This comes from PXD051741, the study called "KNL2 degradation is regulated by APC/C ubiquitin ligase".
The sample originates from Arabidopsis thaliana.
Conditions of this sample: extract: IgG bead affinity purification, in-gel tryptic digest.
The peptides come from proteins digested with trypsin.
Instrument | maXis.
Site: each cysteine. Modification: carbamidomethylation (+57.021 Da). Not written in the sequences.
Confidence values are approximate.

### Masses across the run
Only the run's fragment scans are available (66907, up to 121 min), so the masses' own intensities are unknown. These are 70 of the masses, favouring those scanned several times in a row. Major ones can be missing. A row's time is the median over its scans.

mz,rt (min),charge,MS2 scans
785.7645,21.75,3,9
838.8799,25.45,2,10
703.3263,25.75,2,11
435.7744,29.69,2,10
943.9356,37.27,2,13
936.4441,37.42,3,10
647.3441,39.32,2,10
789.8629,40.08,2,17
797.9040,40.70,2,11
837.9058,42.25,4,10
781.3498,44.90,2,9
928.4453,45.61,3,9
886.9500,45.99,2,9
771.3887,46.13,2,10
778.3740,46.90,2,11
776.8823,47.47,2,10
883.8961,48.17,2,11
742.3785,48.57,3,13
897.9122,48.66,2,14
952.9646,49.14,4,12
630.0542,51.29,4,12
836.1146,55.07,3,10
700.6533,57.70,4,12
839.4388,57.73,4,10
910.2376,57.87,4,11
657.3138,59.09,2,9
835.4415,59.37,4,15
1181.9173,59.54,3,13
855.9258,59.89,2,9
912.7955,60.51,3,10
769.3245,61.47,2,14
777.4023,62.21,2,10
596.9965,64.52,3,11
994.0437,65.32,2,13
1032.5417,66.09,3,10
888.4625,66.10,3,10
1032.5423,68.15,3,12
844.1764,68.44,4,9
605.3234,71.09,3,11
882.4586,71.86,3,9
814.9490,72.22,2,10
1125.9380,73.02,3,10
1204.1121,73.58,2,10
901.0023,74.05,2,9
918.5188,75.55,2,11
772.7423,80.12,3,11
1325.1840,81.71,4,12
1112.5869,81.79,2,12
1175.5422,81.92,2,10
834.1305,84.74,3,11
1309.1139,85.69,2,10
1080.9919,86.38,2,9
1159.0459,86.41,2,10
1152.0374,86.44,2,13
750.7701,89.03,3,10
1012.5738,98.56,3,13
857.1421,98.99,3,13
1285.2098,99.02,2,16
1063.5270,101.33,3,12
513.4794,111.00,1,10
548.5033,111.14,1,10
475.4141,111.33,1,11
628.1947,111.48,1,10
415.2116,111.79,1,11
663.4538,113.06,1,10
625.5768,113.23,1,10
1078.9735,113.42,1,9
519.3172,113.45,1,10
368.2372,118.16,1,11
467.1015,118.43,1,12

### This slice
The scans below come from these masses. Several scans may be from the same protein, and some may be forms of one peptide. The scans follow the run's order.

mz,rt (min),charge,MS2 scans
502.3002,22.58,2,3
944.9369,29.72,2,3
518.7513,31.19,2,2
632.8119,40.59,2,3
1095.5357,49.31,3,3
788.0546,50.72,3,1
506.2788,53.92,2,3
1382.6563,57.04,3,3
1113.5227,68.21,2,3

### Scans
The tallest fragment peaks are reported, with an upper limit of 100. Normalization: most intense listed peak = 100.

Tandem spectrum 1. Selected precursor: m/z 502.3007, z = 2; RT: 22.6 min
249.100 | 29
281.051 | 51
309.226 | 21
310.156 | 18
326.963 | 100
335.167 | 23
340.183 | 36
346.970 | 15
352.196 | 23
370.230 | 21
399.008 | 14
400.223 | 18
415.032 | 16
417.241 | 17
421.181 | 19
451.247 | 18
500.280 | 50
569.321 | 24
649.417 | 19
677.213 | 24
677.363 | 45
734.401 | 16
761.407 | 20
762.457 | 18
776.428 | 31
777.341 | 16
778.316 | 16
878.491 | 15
Annotation: none
Best candidate: none found

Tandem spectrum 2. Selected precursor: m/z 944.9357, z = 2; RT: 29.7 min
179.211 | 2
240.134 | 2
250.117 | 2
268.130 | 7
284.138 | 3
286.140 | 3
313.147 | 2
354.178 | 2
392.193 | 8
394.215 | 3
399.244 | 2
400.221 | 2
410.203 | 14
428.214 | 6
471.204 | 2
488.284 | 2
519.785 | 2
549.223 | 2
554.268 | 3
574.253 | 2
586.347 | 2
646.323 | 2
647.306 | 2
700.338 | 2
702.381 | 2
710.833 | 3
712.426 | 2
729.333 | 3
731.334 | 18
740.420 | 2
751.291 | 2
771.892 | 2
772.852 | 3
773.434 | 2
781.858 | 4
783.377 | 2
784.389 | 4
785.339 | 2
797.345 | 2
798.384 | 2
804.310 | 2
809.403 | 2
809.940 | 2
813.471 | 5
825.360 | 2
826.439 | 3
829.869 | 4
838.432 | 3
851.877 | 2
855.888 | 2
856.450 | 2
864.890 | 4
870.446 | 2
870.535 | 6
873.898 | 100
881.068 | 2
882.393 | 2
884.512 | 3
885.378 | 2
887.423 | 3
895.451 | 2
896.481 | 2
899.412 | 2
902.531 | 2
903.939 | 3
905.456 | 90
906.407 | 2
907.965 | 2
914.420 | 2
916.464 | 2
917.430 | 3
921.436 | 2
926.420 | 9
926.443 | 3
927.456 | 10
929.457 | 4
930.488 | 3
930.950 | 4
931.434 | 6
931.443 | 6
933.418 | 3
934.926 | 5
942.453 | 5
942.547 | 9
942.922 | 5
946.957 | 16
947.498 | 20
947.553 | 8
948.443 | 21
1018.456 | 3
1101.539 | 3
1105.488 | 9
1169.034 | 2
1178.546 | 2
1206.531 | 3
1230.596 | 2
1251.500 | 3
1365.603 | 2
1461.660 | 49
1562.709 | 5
Annotation: 931.434: y9 | 1018.456: y10 +S | 1105.488: y11 +S | 1206.531: y12 +T | 1461.660: y15 +PTG | 731.334: y15 2+ | 1562.709: y16 +T | 781.858: y16 2+ | 873.898: y18 2+ +PS | 240.134: b3 +AAP | 428.214: b5 +ST | 784.389: b9 | 1178.546: b13 | 772.852: y16-H2O 2+ | 864.890: y18-H2O 2+ | 410.203: b5-H2O | 400.221: a5 | 268.130: int(PST-H2O) | 286.140: int(PST)
Best candidate: AAPSTPTGTSSGYSASSGFR 90%
From: Transducin/WD40 repeat-like superfamily protein (At3g53390, F4JAE0)

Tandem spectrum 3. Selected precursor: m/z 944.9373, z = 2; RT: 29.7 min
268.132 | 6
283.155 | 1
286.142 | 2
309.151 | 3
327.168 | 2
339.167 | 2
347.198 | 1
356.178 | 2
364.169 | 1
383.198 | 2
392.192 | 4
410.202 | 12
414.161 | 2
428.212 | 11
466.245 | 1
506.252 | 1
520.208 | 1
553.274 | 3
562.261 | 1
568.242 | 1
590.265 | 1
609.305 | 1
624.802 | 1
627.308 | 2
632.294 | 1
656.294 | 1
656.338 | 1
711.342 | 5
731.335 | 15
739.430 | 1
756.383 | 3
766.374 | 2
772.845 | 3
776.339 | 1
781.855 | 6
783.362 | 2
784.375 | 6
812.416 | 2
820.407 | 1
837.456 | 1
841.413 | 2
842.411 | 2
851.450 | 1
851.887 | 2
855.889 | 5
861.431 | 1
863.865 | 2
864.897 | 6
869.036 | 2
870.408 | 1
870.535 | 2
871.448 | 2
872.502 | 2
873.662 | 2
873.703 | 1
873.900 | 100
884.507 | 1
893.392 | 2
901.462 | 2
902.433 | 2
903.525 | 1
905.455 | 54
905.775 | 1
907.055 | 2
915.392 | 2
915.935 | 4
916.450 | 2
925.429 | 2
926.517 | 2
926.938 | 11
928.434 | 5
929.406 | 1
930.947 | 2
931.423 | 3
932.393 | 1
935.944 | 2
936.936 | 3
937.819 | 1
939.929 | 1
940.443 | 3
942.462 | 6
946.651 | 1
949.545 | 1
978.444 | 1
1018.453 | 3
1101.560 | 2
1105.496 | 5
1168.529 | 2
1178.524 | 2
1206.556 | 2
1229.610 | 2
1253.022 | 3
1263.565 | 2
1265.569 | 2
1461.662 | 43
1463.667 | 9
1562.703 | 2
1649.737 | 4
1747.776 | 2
Same precursor as scan 2 and at about the same time. Recurring here: scan 2's y10, y11, y12, y15, y15 2+, y16, y16 2+ and y18 2+.
Annotation: 466.245: y4 | 553.274: y5 +S | 711.342: y7 +SA | 931.423: y9 +GY | 1018.453: y10 +S | 1105.496: y11 +S | 1206.556: y12 +T | 1263.565: y13 +G | 632.294: y13 2+ | 1461.662: y15 +PT | 731.335: y15 2+ | 1562.703: y16 +T | 781.855: y16 2+ | 1649.737: y17 +S | 873.900: y18 2+ +P | 327.168: b4 | 428.212: b5 +T | 784.375: b9 | 1178.524: b13 | 1265.569: b14 +S | 772.845: y16-H2O 2+ | 864.897: y18-H2O 2+ | 309.151: b4-H2O | 410.202: b5-H2O | 766.374: b9-H2O | 940.443: b11-H2O | 935.944: prec-H2O 2+ | 286.142: int(PST)
Best candidate: AAPSTPTGTSSGYSASSGFR 99%
From: Transducin/WD40 repeat-like superfamily protein (At3g53390, F4JAE0)

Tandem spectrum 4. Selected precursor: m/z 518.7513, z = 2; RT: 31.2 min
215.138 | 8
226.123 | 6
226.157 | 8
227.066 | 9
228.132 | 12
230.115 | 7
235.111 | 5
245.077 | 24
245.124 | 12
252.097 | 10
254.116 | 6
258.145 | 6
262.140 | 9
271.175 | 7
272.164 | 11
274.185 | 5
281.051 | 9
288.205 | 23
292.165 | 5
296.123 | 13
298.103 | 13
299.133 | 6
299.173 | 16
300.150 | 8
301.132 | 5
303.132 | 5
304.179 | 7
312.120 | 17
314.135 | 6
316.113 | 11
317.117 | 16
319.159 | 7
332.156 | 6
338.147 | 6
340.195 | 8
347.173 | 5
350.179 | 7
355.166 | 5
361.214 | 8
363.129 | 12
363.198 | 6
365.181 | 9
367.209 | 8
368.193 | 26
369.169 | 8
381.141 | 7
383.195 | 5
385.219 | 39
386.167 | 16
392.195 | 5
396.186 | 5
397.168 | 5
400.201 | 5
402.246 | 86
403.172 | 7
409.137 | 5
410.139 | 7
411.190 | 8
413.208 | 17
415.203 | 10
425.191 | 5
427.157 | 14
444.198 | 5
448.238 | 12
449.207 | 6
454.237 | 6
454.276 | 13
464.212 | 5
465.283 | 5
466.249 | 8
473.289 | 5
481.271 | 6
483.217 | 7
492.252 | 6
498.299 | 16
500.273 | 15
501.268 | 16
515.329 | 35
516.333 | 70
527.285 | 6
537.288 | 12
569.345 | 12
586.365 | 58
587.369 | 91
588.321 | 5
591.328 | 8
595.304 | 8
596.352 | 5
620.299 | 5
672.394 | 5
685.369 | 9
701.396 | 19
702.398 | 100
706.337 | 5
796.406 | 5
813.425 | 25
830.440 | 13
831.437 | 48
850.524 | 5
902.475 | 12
Annotation: 262.140: y2 +DK | 361.214: y3 +V | 448.238: y4 +S | 595.304: y5 +F | 314.135: b3 +DPT | 706.337: y6-NH3 | 296.123: b3-H2O
Best candidate: DPTQFSVDK 90%
From: Transducin/WD40 repeat-like superfamily protein (At3g53390, F4JAE0)

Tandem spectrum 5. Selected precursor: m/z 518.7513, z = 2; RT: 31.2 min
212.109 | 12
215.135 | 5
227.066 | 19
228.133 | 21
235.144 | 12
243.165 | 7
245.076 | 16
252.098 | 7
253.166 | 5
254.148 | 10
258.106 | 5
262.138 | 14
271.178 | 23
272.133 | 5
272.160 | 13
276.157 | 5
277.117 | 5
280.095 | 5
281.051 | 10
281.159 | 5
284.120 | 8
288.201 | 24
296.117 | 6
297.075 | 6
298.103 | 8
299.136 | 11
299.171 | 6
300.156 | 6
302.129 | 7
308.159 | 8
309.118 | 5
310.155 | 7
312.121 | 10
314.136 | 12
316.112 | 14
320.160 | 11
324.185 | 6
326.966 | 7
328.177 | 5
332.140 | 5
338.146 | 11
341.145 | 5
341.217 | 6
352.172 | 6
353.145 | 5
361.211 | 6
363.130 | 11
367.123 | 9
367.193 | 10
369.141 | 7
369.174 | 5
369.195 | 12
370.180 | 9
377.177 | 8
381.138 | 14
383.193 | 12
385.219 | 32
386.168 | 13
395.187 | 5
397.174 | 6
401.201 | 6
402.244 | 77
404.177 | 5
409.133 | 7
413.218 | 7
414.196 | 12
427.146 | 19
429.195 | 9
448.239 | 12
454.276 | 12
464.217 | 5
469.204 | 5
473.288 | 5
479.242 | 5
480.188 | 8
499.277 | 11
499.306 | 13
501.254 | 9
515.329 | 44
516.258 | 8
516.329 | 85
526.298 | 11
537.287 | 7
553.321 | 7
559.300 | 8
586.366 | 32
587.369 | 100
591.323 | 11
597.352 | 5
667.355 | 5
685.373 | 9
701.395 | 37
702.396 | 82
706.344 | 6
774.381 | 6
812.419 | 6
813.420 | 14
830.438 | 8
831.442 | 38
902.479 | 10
Same precursor as scan 4 and at about the same time. The peaks in common include that scan's b3, y2, y3 and y4.
Annotation: 262.138: y2 +DK | 361.211: y3 +V | 448.239: y4 +S | 314.136: b3 +DPT | 706.344: y6-NH3
Best candidate: DPTQFSVDK 90%
From: Transducin/WD40 repeat-like superfamily protein (At3g53390, F4JAE0)

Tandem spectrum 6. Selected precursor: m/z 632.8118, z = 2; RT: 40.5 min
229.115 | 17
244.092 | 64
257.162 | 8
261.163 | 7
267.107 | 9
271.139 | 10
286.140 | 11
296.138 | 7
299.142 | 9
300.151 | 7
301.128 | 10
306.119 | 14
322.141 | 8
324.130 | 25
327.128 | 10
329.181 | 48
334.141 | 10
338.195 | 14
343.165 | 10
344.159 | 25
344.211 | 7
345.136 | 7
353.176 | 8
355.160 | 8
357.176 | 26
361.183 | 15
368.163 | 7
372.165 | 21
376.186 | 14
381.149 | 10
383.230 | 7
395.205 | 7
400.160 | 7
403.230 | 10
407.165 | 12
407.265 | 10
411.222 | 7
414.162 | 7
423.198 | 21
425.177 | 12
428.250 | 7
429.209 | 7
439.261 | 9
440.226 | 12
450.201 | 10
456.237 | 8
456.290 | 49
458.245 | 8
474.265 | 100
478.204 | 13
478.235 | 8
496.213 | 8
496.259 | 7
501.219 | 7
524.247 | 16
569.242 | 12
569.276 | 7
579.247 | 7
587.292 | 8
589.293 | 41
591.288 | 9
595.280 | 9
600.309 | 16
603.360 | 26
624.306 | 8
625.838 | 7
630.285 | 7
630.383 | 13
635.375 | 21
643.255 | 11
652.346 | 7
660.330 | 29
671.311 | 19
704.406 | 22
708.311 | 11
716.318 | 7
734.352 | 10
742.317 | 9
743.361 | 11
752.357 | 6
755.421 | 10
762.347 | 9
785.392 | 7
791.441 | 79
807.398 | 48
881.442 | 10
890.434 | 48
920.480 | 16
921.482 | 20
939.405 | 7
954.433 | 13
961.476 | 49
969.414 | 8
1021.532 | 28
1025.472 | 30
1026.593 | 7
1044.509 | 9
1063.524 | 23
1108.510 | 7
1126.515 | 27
Annotation: 456.290: y4 | 603.360: y5 +F | 704.406: y6 +T | 791.441: y7 +S | 920.480: y8 +E | 1021.532: y9 +T | 244.092: b3 +DGA | 345.136: b4 +T | 439.261: y4-NH3 | 327.128: b4-H2O | 624.306: prec-NH3 2+
Best candidate: DGATESTFPAIR 99%
From: Transducin/WD40 repeat-like superfamily protein (At3g53390, F4JAE0)

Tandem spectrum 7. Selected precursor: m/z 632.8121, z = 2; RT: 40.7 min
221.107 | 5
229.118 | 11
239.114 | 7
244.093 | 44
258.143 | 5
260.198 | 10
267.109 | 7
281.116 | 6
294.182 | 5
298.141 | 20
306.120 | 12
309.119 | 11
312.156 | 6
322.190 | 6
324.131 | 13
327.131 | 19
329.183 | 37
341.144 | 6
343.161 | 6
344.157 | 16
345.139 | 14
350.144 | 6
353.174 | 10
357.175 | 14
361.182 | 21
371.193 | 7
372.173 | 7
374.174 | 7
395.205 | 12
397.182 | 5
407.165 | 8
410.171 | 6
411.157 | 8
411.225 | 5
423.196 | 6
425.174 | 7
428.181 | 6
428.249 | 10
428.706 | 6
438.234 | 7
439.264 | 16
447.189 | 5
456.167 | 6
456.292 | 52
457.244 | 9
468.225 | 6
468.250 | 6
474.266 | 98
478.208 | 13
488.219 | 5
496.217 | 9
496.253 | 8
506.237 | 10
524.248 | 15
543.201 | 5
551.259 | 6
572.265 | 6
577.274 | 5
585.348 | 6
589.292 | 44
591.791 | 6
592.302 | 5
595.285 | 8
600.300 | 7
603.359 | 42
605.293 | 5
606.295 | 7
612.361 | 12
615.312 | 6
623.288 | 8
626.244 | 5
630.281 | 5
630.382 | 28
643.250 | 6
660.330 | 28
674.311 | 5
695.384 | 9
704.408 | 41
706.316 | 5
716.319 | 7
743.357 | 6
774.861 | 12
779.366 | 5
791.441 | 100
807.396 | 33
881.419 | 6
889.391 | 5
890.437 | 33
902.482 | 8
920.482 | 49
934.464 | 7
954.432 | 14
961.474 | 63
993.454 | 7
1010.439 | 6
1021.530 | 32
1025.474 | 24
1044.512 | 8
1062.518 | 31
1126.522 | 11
Same precursor as scan 6 and at about the same time. Recurring here: scan 6's b3, b4, y4, y5, y6, y7, y8 and y9.
Annotation: 456.292: y4 | 603.359: y5 +F | 704.408: y6 +T | 791.441: y7 +S | 920.482: y8 +E | 1021.530: y9 +T | 244.093: b3 +DGA | 345.139: b4 +T | 439.264: y4-NH3 | 327.131: b4-H2O | 543.201: b6-H2O
Best candidate: DGATESTFPAIR 99%
From: Transducin/WD40 repeat-like superfamily protein (At3g53390, F4JAE0)

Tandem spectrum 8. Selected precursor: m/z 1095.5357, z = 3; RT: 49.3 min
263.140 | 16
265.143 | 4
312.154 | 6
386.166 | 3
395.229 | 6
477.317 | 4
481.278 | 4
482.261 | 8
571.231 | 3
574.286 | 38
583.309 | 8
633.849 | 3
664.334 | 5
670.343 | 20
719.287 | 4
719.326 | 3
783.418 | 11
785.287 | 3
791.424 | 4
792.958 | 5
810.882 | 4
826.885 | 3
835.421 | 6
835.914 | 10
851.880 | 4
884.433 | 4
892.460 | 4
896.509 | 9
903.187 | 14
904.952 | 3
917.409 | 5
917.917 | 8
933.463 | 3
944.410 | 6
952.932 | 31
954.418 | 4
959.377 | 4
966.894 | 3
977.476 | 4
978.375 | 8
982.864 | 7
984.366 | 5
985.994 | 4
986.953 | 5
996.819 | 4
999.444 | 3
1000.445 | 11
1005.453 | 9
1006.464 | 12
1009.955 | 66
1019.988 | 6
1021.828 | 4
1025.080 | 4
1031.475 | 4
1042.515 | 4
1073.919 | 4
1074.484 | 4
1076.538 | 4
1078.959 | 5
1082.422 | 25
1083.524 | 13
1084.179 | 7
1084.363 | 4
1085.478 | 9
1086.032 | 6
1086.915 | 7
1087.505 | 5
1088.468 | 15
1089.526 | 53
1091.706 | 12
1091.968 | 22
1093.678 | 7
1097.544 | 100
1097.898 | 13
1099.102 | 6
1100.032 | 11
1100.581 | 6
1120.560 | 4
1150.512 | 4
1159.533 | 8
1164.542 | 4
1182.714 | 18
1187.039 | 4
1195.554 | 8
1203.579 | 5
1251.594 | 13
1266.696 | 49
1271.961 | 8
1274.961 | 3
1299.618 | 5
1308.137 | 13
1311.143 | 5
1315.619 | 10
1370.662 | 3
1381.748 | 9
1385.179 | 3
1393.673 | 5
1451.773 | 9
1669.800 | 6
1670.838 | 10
Annotation: 395.229: y3 +FTK | 482.261: y4 +S | 583.309: y5 +T | 670.343: y6 +S | 783.418: y7 +L | 896.509: y8 +L | 1266.696: y12 | 633.849: y12 2+ | 1451.773: y14 +AN | 1100.032: y21 2+ | 1164.542: y22 2+ +E | 1315.619: b11 | 917.409: b16 2+ | 952.932: b17 2+ +A | 1009.955: b18 2+ +N | 1159.533: b21 2+ +PTT | 1251.594: b23 2+ +AL | 1308.137: b24 2+ +L | 944.410: b17-NH3 2+ | 1150.512: b21-H2O 2+ | 1299.618: b24-NH3 2+ | 1393.673: b26-NH3 2+ | 1089.526: prec-H2O 3+ | 917.917: b16 2+ isotope
Best candidate: IWTRPSESETQTNSSEANPTTALLSTSFTK 90%
From: Transducin/WD40 repeat-like superfamily protein (At3g53390, F4JAE0)

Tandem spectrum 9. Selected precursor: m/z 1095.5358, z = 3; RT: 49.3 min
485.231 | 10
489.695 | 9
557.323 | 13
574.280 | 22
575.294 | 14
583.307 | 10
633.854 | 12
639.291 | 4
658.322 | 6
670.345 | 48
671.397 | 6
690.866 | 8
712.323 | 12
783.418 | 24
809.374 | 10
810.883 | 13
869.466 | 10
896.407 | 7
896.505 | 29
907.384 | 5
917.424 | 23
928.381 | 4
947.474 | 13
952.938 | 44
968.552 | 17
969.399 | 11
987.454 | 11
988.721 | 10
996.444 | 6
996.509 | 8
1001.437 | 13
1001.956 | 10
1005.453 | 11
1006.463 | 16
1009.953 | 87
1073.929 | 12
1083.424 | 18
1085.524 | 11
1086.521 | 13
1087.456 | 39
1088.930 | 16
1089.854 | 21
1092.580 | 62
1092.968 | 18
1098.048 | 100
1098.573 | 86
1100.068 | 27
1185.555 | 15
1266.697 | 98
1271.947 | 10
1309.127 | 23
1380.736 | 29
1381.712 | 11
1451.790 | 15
The same precursor as scan 8 and at about the same time. Shared peaks include that scan's b18 2+, y5, y6, y7, y8, y12, y12 2+ and y14.
Annotation: 583.307: y5 | 670.345: y6 +S | 783.418: y7 +L | 896.505: y8 +L | 1266.697: y12 | 633.854: y12 2+ | 1380.736: y13 +N | 690.866: y13 2+ | 1451.790: y14 +A | 557.323: b4 | 1086.521: b9 | 658.322: b11 2+ +TQ | 809.374: b14 2+ +TNS | 917.424: b16 2+ +SE | 952.938: b17 2+ +A | 1009.953: b18 2+ +N | 1001.437: b18-NH3 2+ | 1089.854: prec-NH3 3+
Best candidate: IWTRPSESETQTNSSEANPTTALLSTSFTK 90%
From: Transducin/WD40 repeat-like superfamily protein (At3g53390, F4JAE0)

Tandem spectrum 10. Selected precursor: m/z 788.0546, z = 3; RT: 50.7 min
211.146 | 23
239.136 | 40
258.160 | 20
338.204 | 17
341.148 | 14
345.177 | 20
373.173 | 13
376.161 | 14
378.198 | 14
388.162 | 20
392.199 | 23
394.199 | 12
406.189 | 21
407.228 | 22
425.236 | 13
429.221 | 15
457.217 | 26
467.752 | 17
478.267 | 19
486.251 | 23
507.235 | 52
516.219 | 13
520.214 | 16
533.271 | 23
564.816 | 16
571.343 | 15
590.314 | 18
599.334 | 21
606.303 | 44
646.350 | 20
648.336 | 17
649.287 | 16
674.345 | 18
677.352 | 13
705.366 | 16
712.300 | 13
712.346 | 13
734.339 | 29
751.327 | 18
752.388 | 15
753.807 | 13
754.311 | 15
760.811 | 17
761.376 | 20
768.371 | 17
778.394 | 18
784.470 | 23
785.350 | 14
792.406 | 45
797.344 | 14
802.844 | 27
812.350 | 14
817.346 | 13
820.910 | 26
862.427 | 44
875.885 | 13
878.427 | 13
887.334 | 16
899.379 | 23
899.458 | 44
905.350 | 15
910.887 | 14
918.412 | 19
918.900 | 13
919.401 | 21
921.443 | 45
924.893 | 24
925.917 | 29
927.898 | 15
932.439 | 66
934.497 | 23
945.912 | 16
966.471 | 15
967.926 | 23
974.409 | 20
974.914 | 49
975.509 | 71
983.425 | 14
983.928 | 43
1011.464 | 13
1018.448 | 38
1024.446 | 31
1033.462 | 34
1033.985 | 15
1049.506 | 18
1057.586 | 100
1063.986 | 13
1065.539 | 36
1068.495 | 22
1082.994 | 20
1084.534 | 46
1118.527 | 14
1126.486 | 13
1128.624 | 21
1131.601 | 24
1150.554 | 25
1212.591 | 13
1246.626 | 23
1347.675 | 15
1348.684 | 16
Annotation: 406.189: y3 +ACR | 507.235: y4 +T | 606.303: y5 +V | 705.366: y6 +V | 792.406: y7 +S | 921.443: y8 +E | 1049.506: y9 +Q | 1150.554: y10 +T | 677.352: b6 | 934.497: b9 +SGL | 467.752: b9 2+ | 1065.539: b10 +M | 533.271: b10 2+ | 1212.591: b11 +F | 648.336: b12-H2O 2+ | 712.346: b13-H2O 2+
Best candidate: VHTEPLSGLMFTQESVVTACR 99%
From: Transducin/WD40 repeat-like superfamily protein (At3g53390, F4JAE0)

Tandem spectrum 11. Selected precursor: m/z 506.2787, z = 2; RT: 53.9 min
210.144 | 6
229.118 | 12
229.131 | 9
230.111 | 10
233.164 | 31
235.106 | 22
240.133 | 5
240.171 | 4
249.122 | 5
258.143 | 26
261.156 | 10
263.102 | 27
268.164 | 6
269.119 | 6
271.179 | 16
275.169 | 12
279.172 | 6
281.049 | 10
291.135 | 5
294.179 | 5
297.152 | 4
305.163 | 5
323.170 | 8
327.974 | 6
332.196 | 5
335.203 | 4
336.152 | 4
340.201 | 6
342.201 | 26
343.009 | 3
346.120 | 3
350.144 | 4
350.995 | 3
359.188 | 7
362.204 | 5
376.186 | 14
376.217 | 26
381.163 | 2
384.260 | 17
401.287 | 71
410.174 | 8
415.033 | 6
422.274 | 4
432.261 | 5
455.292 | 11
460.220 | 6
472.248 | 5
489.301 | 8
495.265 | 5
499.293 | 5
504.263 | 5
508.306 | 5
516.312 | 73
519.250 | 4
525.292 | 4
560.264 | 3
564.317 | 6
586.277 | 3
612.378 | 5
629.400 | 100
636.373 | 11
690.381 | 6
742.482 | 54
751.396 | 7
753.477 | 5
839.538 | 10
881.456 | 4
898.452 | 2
Annotation: 275.169: y2 +QK | 376.217: y3 +T | 489.301: y4 +L | 636.373: y5 +F | 751.396: y6 +D | 898.452: y7 +F | 261.156: b2 +IF | 376.186: b3 +D | 258.143: y2-NH3 | 359.188: y3-NH3 | 881.456: y7-NH3 | 233.164: a2
Best candidate: IFDFLTQK 99%
From: Transducin/WD40 repeat-like superfamily protein (At3g53390, F4JAE0)

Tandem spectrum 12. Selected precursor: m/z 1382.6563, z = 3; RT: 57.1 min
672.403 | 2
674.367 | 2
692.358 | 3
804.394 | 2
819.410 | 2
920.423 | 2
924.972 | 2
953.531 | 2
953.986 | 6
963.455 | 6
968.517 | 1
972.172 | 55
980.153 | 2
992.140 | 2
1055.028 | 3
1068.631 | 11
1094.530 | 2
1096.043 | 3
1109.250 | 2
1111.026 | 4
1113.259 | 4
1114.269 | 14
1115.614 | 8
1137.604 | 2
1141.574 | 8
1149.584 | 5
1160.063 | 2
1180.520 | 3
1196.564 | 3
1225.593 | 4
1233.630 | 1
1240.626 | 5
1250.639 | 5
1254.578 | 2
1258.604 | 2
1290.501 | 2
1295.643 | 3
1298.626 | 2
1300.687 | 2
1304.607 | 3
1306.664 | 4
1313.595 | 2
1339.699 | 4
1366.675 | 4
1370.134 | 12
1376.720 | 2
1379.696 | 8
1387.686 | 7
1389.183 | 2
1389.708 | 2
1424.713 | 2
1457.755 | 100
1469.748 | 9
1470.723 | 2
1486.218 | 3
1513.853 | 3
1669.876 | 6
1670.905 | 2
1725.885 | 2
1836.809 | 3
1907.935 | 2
Annotation: none
Best candidate: no reliable match

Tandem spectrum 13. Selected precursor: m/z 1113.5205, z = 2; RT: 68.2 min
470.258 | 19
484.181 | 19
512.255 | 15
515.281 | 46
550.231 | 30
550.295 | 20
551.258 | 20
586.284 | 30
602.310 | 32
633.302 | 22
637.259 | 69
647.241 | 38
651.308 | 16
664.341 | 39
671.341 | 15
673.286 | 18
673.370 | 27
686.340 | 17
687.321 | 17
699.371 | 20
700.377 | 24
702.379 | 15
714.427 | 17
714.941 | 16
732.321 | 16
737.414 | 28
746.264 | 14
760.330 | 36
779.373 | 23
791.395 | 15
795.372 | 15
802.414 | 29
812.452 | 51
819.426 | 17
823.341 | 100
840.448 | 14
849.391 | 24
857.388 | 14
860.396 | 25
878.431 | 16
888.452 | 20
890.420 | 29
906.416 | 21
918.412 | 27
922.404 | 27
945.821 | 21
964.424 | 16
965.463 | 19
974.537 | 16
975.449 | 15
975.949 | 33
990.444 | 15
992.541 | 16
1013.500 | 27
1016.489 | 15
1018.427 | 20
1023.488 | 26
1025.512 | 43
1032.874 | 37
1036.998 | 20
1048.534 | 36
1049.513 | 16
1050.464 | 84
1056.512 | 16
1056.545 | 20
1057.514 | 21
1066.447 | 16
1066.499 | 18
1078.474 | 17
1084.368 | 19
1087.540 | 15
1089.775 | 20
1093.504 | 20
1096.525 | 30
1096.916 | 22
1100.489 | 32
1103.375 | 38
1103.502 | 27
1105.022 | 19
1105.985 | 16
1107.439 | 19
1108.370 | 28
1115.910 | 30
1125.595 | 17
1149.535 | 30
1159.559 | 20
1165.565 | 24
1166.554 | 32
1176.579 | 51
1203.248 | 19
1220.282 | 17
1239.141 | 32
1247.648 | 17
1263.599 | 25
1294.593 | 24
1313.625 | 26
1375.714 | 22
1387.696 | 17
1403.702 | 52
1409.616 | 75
Annotation: 550.231: y4 | 637.259: y5 +S | 823.341: y6 +W | 922.404: y7 +V | 1050.464: y8 +Q | 1149.535: y9 +V | 975.449: y17 2+ | 849.391: b8 | 964.424: b9 +D | 1176.579: b11 +LV | 1403.702: b13 +QV | 1023.488: y18-NH3 2+ | 1375.714: a13 | 975.949: y17 2+ isotope
Best candidate: YILTGGEDDLVQVWSMEDR 70%; else YLLTGGEDDLVQVWSMEDR 30%
From: Transducin/WD40 repeat-like superfamily protein (At3g53390, F4JAE0)

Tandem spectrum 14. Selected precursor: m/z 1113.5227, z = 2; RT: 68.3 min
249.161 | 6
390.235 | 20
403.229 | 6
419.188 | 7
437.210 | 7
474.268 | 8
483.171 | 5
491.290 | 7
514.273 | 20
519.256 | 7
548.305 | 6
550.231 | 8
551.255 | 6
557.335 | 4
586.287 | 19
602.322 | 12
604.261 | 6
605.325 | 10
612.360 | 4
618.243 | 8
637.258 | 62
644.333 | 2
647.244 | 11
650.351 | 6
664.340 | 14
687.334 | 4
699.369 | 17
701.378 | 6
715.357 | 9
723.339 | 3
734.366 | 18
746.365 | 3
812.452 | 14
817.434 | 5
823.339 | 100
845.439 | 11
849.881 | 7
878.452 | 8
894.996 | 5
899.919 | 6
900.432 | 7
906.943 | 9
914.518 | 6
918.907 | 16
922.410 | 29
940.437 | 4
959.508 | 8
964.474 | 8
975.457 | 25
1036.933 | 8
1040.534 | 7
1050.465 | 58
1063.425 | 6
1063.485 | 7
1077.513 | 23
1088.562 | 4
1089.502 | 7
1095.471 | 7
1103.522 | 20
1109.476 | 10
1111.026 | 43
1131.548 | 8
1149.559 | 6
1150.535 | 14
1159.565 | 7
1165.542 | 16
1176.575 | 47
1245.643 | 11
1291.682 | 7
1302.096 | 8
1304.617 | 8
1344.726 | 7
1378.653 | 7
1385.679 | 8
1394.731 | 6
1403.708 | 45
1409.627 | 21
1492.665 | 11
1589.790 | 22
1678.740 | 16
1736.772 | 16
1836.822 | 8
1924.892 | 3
Annotation: 419.188: y3 +EDR | 550.231: y4 +M | 637.258: y5 +S | 823.339: y6 +W | 922.410: y7 +V | 1050.465: y8 +Q | 1492.665: y12 | 1678.740: y14 +GE | 1836.822: y16 +TG | 918.907: y16 2+ | 975.457: y17 2+ +L | 390.235: b3 +YIL | 491.290: b4 +T | 548.305: b5 +G | 605.325: b6 +G | 734.366: b7 +E | 1077.513: b10 +DDL | 1176.575: b11 +V | 1304.617: b12 +Q | 1403.708: b13 +V | 1589.790: b14 +W | 1385.679: b13-H2O | 249.161: a2
Best candidate: YILTGGEDDLVQVWSMEDR 70%; else YLLTGGEDDLVQVWSMEDR 30%
From: Transducin/WD40 repeat-like superfamily protein (At3g53390, F4JAE0)

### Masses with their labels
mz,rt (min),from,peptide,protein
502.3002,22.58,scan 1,unlabelled,-
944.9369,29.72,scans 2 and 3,AAPSTPTGTSSGYSASSGFR,Transducin/WD40 repeat-like superfamily protein (F4JAE0)
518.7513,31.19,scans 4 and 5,DPTQFSVDK,Transducin/WD40 repeat-like superfamily protein (F4JAE0)
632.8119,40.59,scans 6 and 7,DGATESTFPAIR,Transducin/WD40 repeat-like superfamily protein (F4JAE0)
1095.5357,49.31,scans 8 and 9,IWTRPSESETQTNSSEANPTTALLSTSFTK,Transducin/WD40 repeat-like superfamily protein (F4JAE0)
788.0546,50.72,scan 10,VHTEPLSGLMFTQESVVTACR,Transducin/WD40 repeat-like superfamily protein (F4JAE0)
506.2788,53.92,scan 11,IFDFLTQK,Transducin/WD40 repeat-like superfamily protein (F4JAE0)
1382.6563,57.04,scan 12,unlabelled,-
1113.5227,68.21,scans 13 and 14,YILTGGEDDLVQVWSMEDR (I or L uncertain),Transducin/WD40 repeat-like superfamily protein (F4JAE0)

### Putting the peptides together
- Scans 2, 3, 4, 5, 6, 7, 8, 9, 10, 11, 13 and 14: 7 peptides of Transducin/WD40 repeat-like superfamily protein (At3g53390, F4JAE0). These scans cover residues 71-90, 267-287, 329-336, 359-377, 485-505 and 511-540 of its 558 residues.